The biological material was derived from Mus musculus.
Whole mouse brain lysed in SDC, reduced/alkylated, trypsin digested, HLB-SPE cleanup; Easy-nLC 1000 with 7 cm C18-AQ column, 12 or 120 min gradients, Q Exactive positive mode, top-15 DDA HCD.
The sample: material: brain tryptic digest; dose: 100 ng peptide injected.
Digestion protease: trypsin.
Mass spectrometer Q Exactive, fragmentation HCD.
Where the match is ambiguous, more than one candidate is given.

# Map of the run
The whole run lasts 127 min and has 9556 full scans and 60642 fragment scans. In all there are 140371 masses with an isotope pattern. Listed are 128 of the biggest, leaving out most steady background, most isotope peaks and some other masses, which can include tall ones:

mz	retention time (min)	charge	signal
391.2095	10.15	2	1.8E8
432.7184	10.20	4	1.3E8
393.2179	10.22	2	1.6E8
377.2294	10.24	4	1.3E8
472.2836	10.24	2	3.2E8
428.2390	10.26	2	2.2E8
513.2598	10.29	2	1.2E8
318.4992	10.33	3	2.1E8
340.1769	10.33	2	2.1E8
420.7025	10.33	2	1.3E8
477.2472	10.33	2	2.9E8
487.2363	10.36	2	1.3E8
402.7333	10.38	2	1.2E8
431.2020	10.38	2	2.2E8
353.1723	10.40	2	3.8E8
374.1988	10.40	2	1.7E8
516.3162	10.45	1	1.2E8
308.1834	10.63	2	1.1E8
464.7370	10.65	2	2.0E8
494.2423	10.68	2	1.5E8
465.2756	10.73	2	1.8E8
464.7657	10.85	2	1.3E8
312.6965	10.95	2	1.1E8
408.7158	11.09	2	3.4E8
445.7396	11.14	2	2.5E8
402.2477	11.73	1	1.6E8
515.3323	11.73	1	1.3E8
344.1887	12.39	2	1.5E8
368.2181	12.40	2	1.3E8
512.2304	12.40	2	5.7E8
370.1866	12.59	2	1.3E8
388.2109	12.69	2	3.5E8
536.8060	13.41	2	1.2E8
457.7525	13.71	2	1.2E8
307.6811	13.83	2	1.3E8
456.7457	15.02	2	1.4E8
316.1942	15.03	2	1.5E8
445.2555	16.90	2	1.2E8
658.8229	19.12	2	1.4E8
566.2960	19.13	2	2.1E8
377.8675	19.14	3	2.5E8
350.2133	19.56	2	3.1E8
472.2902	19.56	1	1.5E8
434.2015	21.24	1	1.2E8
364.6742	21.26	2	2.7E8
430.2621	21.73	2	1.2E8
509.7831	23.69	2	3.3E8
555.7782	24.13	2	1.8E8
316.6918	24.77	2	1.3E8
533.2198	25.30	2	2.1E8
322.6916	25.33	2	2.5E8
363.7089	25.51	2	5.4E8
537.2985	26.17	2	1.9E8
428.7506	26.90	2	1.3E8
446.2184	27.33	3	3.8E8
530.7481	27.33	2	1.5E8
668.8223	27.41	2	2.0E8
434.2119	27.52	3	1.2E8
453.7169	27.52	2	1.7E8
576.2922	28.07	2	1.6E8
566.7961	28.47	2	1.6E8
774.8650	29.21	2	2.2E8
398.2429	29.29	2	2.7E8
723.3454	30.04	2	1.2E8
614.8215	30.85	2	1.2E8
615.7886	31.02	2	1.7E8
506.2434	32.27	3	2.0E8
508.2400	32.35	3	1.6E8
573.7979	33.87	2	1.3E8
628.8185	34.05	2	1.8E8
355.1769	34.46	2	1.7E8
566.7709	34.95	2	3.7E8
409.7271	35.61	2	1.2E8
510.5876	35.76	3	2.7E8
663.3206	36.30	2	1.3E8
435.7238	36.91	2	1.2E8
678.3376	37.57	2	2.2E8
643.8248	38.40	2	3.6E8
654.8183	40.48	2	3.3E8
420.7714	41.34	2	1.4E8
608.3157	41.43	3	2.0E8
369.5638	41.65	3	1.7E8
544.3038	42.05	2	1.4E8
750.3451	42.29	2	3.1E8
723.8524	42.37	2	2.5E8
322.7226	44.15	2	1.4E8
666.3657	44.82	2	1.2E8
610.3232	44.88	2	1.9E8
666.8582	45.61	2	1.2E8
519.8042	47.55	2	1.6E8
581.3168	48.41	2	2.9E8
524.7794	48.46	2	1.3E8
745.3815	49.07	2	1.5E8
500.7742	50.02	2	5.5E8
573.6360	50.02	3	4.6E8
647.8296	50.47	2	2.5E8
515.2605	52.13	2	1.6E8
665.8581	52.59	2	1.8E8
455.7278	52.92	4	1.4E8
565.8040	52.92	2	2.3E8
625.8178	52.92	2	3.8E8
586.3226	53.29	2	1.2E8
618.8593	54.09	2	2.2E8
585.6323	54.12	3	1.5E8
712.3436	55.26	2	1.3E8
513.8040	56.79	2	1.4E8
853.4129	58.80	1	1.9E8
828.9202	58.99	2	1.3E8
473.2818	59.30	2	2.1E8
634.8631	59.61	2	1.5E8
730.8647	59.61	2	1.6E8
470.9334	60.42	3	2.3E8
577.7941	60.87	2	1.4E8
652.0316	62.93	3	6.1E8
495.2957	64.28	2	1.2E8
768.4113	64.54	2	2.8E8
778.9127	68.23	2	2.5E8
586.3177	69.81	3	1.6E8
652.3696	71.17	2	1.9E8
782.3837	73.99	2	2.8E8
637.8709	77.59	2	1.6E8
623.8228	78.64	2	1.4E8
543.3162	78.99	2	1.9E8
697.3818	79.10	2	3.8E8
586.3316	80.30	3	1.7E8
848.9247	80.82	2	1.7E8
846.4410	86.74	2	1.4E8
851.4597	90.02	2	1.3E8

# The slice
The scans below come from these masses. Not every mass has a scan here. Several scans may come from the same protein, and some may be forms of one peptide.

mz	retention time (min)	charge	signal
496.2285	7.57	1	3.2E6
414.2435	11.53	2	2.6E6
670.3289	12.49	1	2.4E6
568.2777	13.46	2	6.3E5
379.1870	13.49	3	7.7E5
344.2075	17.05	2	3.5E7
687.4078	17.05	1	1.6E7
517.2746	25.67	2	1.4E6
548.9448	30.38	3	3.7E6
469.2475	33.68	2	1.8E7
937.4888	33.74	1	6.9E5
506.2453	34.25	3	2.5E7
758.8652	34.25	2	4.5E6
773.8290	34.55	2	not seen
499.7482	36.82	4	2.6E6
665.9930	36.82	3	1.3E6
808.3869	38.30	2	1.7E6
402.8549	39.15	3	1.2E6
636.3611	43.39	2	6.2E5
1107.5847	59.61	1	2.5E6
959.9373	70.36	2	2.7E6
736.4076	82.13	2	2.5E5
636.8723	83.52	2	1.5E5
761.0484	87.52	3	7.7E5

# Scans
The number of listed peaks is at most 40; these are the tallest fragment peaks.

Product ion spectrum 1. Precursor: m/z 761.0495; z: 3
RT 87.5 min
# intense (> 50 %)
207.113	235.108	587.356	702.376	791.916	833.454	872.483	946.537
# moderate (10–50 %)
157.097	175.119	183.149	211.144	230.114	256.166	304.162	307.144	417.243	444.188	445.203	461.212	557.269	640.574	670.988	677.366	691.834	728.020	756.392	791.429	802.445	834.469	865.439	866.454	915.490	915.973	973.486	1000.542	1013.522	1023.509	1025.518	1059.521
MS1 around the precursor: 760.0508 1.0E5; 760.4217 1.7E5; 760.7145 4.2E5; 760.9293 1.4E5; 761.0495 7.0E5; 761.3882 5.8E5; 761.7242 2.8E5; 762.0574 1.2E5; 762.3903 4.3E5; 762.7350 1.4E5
Interpreted peaks:
175.119 → y1 +R
304.162 → y2 +E
587.356 → y5 +ALV
802.445 → y7 +TN
756.392 → y13²⁺
791.916 → y14²⁺ +A
865.439 → y15²⁺ +F
915.973 → y16²⁺ +T
973.486 → y17²⁺ +D
1059.521 → y19²⁺ +AT
235.108 → b2 +YA
207.113 → a2
Peptide call: YATDTFAGLC(cam)HQ(deam)LTNALVER
Confidence: 45%
Close rivals: YATDTFAGLC(cam)HQLTN(deam)ALVER, probability 40%
From: COP9 signalosome complex subunit 3 (Cops3, O88543)

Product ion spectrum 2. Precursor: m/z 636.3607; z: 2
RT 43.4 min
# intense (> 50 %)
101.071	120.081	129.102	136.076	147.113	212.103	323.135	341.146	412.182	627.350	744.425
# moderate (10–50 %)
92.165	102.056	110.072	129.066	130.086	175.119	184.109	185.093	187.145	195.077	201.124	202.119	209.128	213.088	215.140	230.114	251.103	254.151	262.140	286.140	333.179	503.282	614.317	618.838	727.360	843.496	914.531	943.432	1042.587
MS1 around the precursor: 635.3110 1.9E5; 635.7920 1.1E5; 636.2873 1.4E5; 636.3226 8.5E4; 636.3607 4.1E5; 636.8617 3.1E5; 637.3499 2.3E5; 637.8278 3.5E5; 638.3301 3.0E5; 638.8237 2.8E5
Interpreted peaks:
147.113 → y1 +K
262.140 → y2 +D
333.179 → y3 +A
503.282 → y5 +AV
744.425 → y7 +LQ
843.496 → y8 +V
914.531 → y9 +A
1042.587 → y10 +Q
230.114 → b2 +QT
129.102 → y1-H2O
130.086 → y1-NH3
614.317 → y6-NH3
212.103 → b2-H2O
213.088 → b2-NH3
341.146 → b3-NH3
412.182 → b4-NH3
101.071 → a1
202.119 → a2
627.350 → precursor-H2O²⁺
286.140 → VAD internal
Peptide call: QTQAVLQAVADK
Confidence: 99%
From: A-kinase anchor protein 12 (Akap12, Q9WTQ5)

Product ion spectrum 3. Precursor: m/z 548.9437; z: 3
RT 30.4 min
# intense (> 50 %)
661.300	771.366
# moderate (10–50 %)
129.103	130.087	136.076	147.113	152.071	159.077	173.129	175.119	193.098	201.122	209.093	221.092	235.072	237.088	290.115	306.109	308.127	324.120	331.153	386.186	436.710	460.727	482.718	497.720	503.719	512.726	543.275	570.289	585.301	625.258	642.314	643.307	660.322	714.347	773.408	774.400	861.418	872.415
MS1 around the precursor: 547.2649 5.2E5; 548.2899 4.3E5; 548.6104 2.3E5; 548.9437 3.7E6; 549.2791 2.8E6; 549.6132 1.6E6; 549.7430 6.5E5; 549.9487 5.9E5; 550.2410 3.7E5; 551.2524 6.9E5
Interpreted peaks:
147.113 → y1 +K
585.301 → y5
714.347 → y6 +E
771.366 → y7 +G
386.186 → y7²⁺
872.415 → y8 +T
436.710 → y8²⁺
660.322 → b6
773.408 → b7 +L
129.103 → y1-H2O
130.087 → y1-NH3
642.314 → b6-H2O
Peptide call: KIDESSLTGESDHVK
Confidence: 90%
From: Plasma membrane calcium-transporting ATPase 1 (Atp2b1, G5E829) (or a close relative)

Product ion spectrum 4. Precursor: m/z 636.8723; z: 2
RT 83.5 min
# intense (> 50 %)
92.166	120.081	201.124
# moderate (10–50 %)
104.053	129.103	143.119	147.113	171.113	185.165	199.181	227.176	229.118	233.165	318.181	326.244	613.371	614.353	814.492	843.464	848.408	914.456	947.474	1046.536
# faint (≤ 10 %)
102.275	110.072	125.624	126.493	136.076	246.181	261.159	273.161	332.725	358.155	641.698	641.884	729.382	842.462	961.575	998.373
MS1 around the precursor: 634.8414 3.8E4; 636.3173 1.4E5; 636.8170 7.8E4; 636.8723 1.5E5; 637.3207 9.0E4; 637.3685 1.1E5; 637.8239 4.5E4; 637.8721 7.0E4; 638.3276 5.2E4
Interpreted peaks: -
Peptide call: unknown

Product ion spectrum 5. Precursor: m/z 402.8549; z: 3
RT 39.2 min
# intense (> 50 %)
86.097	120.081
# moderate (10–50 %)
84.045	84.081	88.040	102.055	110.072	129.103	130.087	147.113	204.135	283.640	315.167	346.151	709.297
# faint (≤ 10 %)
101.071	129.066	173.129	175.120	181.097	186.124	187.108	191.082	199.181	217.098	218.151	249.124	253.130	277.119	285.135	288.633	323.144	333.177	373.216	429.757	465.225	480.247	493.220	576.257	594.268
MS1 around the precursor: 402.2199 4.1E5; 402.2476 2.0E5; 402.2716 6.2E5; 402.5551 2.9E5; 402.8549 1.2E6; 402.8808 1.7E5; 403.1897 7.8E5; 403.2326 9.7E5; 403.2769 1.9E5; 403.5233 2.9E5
Interpreted peaks:
147.113 → y1 +K
204.135 → y2 +G
333.177 → y3 +E
480.247 → y4 +F
129.103 → y1-H2O
130.087 → y1-NH3
186.124 → y2-H2O
187.108 → y2-NH3
315.167 → y3-H2O
346.151 → b3-H2O
493.220 → b4-H2O
594.268 → b5-H2O
709.297 → b6-H2O
102.055 → a1
249.124 → FT internal
277.119 → FE internal
285.135 → HF internal
84.045 → imm(E-H2O)
84.081 → imm(K-NH3)
88.040 → imm(D)
110.072 → imm(H)
120.081 → imm(F)
Peptide call: EPHFTDFEGK
Confidence: 90%

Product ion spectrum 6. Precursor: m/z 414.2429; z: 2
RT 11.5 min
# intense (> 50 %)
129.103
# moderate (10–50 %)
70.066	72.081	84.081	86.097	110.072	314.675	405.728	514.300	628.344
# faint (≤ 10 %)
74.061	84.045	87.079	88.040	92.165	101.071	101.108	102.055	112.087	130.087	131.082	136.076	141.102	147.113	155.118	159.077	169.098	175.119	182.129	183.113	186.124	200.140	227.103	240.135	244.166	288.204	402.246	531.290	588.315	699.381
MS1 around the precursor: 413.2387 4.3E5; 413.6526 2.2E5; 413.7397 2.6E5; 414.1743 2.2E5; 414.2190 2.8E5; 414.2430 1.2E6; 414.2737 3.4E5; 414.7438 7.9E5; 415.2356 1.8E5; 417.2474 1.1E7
Interpreted peaks:
175.119 → y1 +R
402.246 → y3 +IN
531.290 → y4 +E
628.344 → y5 +P
314.675 → y5²⁺
699.381 → y6 +A
200.140 → b2 +KA
182.129 → b2-H2O
183.113 → b2-NH3
101.108 → a1
405.728 → precursor-NH3²⁺
70.066 → imm(P)
84.045 → imm(E-H2O)
84.081 → imm(K-NH3)
86.097 → imm(L/I)
102.055 → imm(E)
112.087 → imm(R-NH3)
Peptide call: KAPEINR
Confidence: 99%
From: Leucine carboxyl methyltransferase 1 (Lcmt1, A2RTH5)

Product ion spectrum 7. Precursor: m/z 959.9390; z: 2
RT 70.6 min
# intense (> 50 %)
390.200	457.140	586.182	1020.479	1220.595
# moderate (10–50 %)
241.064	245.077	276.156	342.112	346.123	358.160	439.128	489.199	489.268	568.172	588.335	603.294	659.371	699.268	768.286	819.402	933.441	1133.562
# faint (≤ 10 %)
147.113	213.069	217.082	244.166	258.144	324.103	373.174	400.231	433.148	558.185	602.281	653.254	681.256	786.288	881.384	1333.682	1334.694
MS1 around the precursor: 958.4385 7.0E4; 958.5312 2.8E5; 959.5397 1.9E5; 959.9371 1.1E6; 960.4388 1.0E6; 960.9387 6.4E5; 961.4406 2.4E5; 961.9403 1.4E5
Interpreted peaks:
147.113 → y1 +K
276.156 → y2 +E
390.200 → y3 +N
489.268 → y4 +V
588.335 → y5 +V
659.371 → y6 +A
819.402 → y7 +C(cam)
933.441 → y8 +N
1020.479 → y9 +S
1133.562 → y10 +L
1220.595 → y11 +S
1333.682 → y12 +L
241.064 → b2 +C(pyrocam)P
342.112 → b3 +T
457.140 → b4 +D
586.182 → b5 +E
699.268 → b6 +L
258.144 → y2-H2O
373.174 → y3-NH3
602.281 → y11-NH3²⁺
324.103 → b3-H2O
439.128 → b4-H2O
568.172 → b5-H2O
681.256 → b6-H2O
768.286 → b7-H2O
213.069 → a2
558.185 → a5
217.082 → TD internal
245.077 → DE internal
346.123 → TDE internal
358.160 → DEL internal
433.148 → SNC(cam)A internal
1334.694 → y12 13C
Peptide call: C(pyrocam)PTDELSLSNC(cam)AVVNEK
Confidence: 75%
From: Vesicle-fusing ATPase (Nsf, P46460), if the peptide is right

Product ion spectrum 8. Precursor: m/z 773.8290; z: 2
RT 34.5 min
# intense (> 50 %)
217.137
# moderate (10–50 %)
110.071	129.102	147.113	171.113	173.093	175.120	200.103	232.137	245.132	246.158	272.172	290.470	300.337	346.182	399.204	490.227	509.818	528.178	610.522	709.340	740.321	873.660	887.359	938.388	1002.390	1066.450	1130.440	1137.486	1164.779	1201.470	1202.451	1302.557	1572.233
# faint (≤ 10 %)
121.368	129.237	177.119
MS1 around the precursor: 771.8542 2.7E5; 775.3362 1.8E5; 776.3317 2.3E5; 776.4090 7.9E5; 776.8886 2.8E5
Interpreted peaks:
175.120 → y1 +R
246.158 → y2 +A
490.227 → y4 +DE
740.321 → y6 +SY
887.359 → y7 +M(ox)
1002.390 → y8 +D
1130.440 → y9 +Q
1201.470 → y10 +A
245.132 → b2 +ML
346.182 → b3 +T
938.388 → y8-CH4SO
1066.450 → y9-CH4SO
1137.486 → y10-CH4SO
399.204 → b4-H2O
217.137 → a2
173.093 → TA internal
200.103 → AQ internal
Peptide call: MLTAQDM(ox)SYDEAR
Confidence: 99%
From: Spectrin beta chain, non-erythrocytic 1 (Sptbn1, Q62261)

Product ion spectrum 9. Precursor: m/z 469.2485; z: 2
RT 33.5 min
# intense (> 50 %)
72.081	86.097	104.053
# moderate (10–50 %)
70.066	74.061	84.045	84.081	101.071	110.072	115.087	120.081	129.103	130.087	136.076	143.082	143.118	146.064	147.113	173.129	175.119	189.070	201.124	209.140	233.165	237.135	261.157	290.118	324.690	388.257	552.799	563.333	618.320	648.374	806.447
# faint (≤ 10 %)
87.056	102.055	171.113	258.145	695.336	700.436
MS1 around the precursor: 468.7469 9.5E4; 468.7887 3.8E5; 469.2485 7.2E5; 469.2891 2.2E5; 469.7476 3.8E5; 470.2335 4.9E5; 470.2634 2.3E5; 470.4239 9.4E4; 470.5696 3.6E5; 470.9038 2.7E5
Interpreted peaks:
147.113 → y1 +K
388.257 → y3 +LQ
648.374 → y5 +PY
324.690 → y5²⁺
806.447 → y7 +GT
189.070 → b2 +MG
290.118 → b3 +T
129.103 → y1-H2O
130.087 → y1-NH3
258.145 → y2-NH3
70.066 → imm(P)
74.061 → imm(T)
84.045 → imm(Q-NH3)
84.081 → imm(K-NH3)
86.097 → imm(L/I)
101.071 → imm(Q)
104.053 → imm(M)
136.076 → imm(Y)
Peptide call: MGTPYLQK
Confidence: 99%
From: Dynamin-1 (Dnm1, P39053)

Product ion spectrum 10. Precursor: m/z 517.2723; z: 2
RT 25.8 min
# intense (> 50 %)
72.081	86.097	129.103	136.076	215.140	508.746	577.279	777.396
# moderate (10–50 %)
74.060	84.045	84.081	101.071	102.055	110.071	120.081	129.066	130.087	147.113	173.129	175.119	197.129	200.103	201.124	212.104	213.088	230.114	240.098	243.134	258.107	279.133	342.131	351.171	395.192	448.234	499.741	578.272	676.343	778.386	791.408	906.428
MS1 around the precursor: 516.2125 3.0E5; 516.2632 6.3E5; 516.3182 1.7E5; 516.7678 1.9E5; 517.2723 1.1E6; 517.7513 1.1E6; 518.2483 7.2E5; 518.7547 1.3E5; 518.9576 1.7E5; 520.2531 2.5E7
Interpreted peaks:
147.113 → y1 +K
351.171 → y3 +GM(ox)
791.408 → y7
243.134 → b2 +EI
129.103 → y1-H2O
130.087 → y1-NH3
102.055 → a1
215.140 → a2
84.045 → imm(E-H2O)
84.081 → imm(K-NH3)
86.097 → imm(L/I)
101.071 → imm(Q)
Peptide call: EIAQQLGM(ox)K
Confidence: 90%
From: NADH dehydrogenase [ubiquinone] 1 alpha subcomplex subunit 10, mitochondrial (Ndufa10, Q99LC3)

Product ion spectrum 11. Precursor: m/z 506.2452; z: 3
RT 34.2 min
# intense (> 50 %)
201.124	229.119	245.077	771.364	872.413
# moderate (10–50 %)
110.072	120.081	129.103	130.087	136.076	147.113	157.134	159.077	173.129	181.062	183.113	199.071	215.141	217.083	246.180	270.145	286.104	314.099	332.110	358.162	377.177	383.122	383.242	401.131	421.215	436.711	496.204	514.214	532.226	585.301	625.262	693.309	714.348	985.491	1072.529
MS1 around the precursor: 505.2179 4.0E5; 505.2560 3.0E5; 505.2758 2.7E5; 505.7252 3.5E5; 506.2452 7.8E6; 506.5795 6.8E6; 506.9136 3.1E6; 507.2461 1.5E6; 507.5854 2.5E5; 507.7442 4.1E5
Against scan 3, the neutral mass is about 128.10 Da lighter. The peaks in common include scan 3's y1, y5, y6, y7, y8 and y8²⁺. Moved by the same mass: scan 3's b6 to 532.226 (b5 here).
Interpreted peaks:
147.113 → y1 +K
246.180 → y2 +V
383.242 → y3 +H
585.301 → y5 +SD
714.348 → y6 +E
771.364 → y7 +G
872.413 → y8 +T
436.711 → y8²⁺
985.491 → y9 +L
1072.529 → y10 +S
229.119 → b2 +ID
358.162 → b3 +E
532.226 → b5 +SS
129.103 → y1-H2O
130.087 → y1-NH3
377.177 → y7-H2O²⁺
693.309 → y13-H2O²⁺
514.214 → b5-H2O
201.124 → a2
159.077 → TG internal
199.071 → ES-H2O internal
215.141 → LT internal
217.083 → ES internal
245.077 → DE internal
314.099 → DES-H2O internal
332.110 → DES internal
110.072 → imm(H)
Peptide call: IDESSLTGESDHVK
Confidence: 99%
From: Plasma membrane calcium-transporting ATPase 1 (Atp2b1, G5E829) (or a close relative)

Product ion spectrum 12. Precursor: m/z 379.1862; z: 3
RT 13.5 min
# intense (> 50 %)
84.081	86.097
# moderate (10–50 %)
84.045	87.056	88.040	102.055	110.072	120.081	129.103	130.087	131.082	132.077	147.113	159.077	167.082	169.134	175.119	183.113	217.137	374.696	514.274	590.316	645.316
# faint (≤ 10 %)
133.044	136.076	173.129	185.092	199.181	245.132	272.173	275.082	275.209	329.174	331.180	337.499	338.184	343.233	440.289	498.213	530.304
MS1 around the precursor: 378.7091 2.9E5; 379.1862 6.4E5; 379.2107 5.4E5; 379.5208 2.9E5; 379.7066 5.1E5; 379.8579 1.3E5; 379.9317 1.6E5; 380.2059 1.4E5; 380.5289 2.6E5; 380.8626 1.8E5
Interpreted peaks:
147.113 → y1 +K
275.209 → y2 +K
590.316 → y5 +AED
331.180 → y6²⁺ +A
374.696 → y7²⁺ +S
275.082 → b2 +NC(cam)
129.103 → y1-H2O
130.087 → y1-NH3
87.056 → a1
84.045 → imm(E-H2O)
84.081 → imm(K-NH3)
86.097 → imm(L/I)
88.040 → imm(D)
102.055 → imm(E)
133.044 → imm(C(cam))
Peptide call: NC(cam)LSAAEDKK
Confidence: 99%
From: Core histone macro-H2A.2 (Macroh2a2, Q8CCK0)

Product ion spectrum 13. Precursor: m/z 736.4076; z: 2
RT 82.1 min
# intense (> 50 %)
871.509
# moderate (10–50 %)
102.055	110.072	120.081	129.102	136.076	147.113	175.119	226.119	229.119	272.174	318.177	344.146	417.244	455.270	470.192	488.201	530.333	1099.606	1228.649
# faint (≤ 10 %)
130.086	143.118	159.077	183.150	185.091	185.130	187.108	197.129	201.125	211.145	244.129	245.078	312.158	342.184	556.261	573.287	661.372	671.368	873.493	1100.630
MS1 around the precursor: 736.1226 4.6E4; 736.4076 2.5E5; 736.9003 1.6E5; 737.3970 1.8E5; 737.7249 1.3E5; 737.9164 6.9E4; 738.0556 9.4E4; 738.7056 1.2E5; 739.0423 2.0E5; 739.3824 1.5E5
Interpreted peaks:
147.113 → y1 +K
318.177 → y3 +GN
417.244 → y4 +V
530.333 → y5 +L
661.372 → y6 +M
871.509 → y8 +PI
1099.606 → y10 +DI
1228.649 → y11 +E
244.129 → b3 +GSV
488.201 → b5 +ED
129.102 → y1-H2O
130.086 → y1-NH3
226.119 → b3-H2O
470.192 → b5-H2O
183.150 → IP-CO internal
187.108 → SV internal
201.125 → VE-CO internal
211.145 → IP internal
229.119 → VE internal
245.078 → ED internal
342.184 → PIM internal
344.146 → VED internal
455.270 → IPIM internal
102.055 → imm(E)
Peptide call: GSVEDIPIMLVGNK
Confidence: 90%
From: GTP-binding protein Di-Ras1 (Diras1, Q91Z61)

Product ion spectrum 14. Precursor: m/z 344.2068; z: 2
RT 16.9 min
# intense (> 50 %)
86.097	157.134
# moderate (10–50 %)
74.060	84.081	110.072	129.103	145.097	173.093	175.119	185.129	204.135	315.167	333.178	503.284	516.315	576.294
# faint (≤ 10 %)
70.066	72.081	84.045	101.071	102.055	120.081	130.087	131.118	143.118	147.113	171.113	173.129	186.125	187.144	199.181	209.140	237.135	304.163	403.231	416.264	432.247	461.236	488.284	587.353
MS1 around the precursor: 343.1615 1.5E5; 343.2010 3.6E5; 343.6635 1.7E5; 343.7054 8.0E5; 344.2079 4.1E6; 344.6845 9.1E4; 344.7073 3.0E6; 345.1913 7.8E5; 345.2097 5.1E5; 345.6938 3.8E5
Interpreted peaks:
147.113 → y1 +K
204.135 → y2 +G
333.178 → y3 +E
432.247 → y4 +V
503.284 → y5 +A
185.129 → b2 +AL
129.103 → y1-H2O
130.087 → y1-NH3
186.125 → y2-H2O
315.167 → y3-H2O
157.134 → a2
143.118 → AV-CO internal
171.113 → AV internal
72.081 → imm(V)
84.045 → imm(E-H2O)
84.081 → imm(K-NH3)
86.097 → imm(L/I)
102.055 → imm(E)
Peptide call: ALAVEGK
Confidence: 99%
From: Spectrin beta chain, non-erythrocytic 1 (Sptbn1, Q62261)

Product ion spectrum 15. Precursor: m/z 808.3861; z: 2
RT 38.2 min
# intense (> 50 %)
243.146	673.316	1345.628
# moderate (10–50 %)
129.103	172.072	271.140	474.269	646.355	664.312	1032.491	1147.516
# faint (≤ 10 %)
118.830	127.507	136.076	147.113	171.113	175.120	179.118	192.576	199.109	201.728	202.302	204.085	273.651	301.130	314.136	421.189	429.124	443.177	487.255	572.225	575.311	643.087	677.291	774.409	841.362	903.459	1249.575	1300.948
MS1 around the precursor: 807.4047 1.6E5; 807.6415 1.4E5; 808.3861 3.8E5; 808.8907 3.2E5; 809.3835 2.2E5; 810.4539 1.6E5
Interpreted peaks:
175.120 → y1 +R
474.269 → y4 +GLE
575.311 → y5 +T
646.355 → y6 +A
774.409 → y7 +Q
903.459 → y8 +E
1032.491 → y9 +E
1147.516 → y10 +D
1345.628 → y12 +PT
673.316 → y12²⁺
172.072 → b3 +GGG
271.140 → b4 +V
664.312 → y12-H2O²⁺
243.146 → a4
171.113 → GL internal
199.109 → PT internal
314.136 → PTD internal
443.177 → PTDE internal
572.225 → PTDEE internal
Peptide call: GGGVPTDEEQATGLER
Confidence: 99%
From: Cytochrome c oxidase subunit 5B, mitochondrial (Cox5b, P19536)

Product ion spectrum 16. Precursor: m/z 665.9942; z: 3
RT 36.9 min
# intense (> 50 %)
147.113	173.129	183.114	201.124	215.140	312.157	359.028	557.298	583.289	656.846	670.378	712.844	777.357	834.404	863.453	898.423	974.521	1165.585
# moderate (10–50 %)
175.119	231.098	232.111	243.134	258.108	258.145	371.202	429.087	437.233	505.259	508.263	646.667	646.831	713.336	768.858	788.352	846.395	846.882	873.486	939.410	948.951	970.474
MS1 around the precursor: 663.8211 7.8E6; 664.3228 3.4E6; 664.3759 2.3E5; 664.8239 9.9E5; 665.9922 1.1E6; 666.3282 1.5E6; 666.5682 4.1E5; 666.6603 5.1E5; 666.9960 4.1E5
Interpreted peaks:
147.113 → y1 +K
371.202 → y3 +SH
508.263 → y4 +H
863.453 → y8
1165.585 → y11 +SSQ
583.289 → y11²⁺
712.844 → y13²⁺ +C(cam)V
777.357 → y14²⁺ +E
898.423 → y16²⁺ +EL
948.951 → y17²⁺ +T
201.124 → b2 +VT
768.858 → y14-NH3²⁺
183.114 → b2-H2O
312.157 → b3-H2O
173.129 → a2
215.140 → EL-CO internal
231.098 → TE internal
243.134 → EL internal
Peptide call: VTELEC(cam)VSSQANAVHSHK
Confidence: 99%
From: Homer protein homolog 1 (Homer1, Q9Z2Y3)

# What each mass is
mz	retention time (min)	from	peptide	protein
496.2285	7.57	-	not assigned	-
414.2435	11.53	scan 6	KAPEINR	Lcmt1
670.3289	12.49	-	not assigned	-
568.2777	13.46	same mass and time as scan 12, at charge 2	NC(cam)LSAAEDKK	Macroh2a2
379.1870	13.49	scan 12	NC(cam)LSAAEDKK	Macroh2a2
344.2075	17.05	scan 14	ALAVEGK	Sptbn1
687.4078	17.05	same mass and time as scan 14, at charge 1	ALAVEGK	Sptbn1
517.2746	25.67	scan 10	EIAQQLGM(ox)K	Ndufa10
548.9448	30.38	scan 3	KIDESSLTGESDHVK	Atp2b1 (or a close relative)
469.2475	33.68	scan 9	MGTPYLQK	Dnm1
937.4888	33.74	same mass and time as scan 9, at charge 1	MGTPYLQK	Dnm1
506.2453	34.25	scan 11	IDESSLTGESDHVK	Atp2b1 (or a close relative)
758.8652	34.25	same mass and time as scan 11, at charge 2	IDESSLTGESDHVK	Atp2b1 (or a close relative)
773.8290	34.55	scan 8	MLTAQDM(ox)SYDEAR	Sptbn1
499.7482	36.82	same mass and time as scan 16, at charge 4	VTELEC(cam)VSSQANAVHSHK	Homer1
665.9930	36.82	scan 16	VTELEC(cam)VSSQANAVHSHK	Homer1
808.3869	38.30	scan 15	GGGVPTDEEQATGLER	Cox5b
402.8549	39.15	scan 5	EPHFTDFEGK	-
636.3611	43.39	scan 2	QTQAVLQAVADK	Akap12
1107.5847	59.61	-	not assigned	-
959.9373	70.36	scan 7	C(pyrocam)PTDELSLSNC(cam)AVVNEK (uncertain)	Nsf, if the peptide is right
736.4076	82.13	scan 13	GSVEDIPIMLVGNK	Diras1
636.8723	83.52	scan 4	not assigned	-
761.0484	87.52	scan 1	YATDTFAGLC(cam)HQ(deam)LTNALVER (site uncertain)	Cops3

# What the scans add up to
- Scans 3 and 11: 2 peptides of Plasma membrane calcium-transporting ATPase 1 (Atp2b1, G5E829). These scans cover residues 237-251 of its 1220 residues. Each could also come from a close relative.
- Scans 8 and 14: 2 peptides of Spectrin beta chain, non-erythrocytic 1 (Sptbn1, Q62261). These scans cover residues 282-288 and 1295-1307 of its 2363 residues.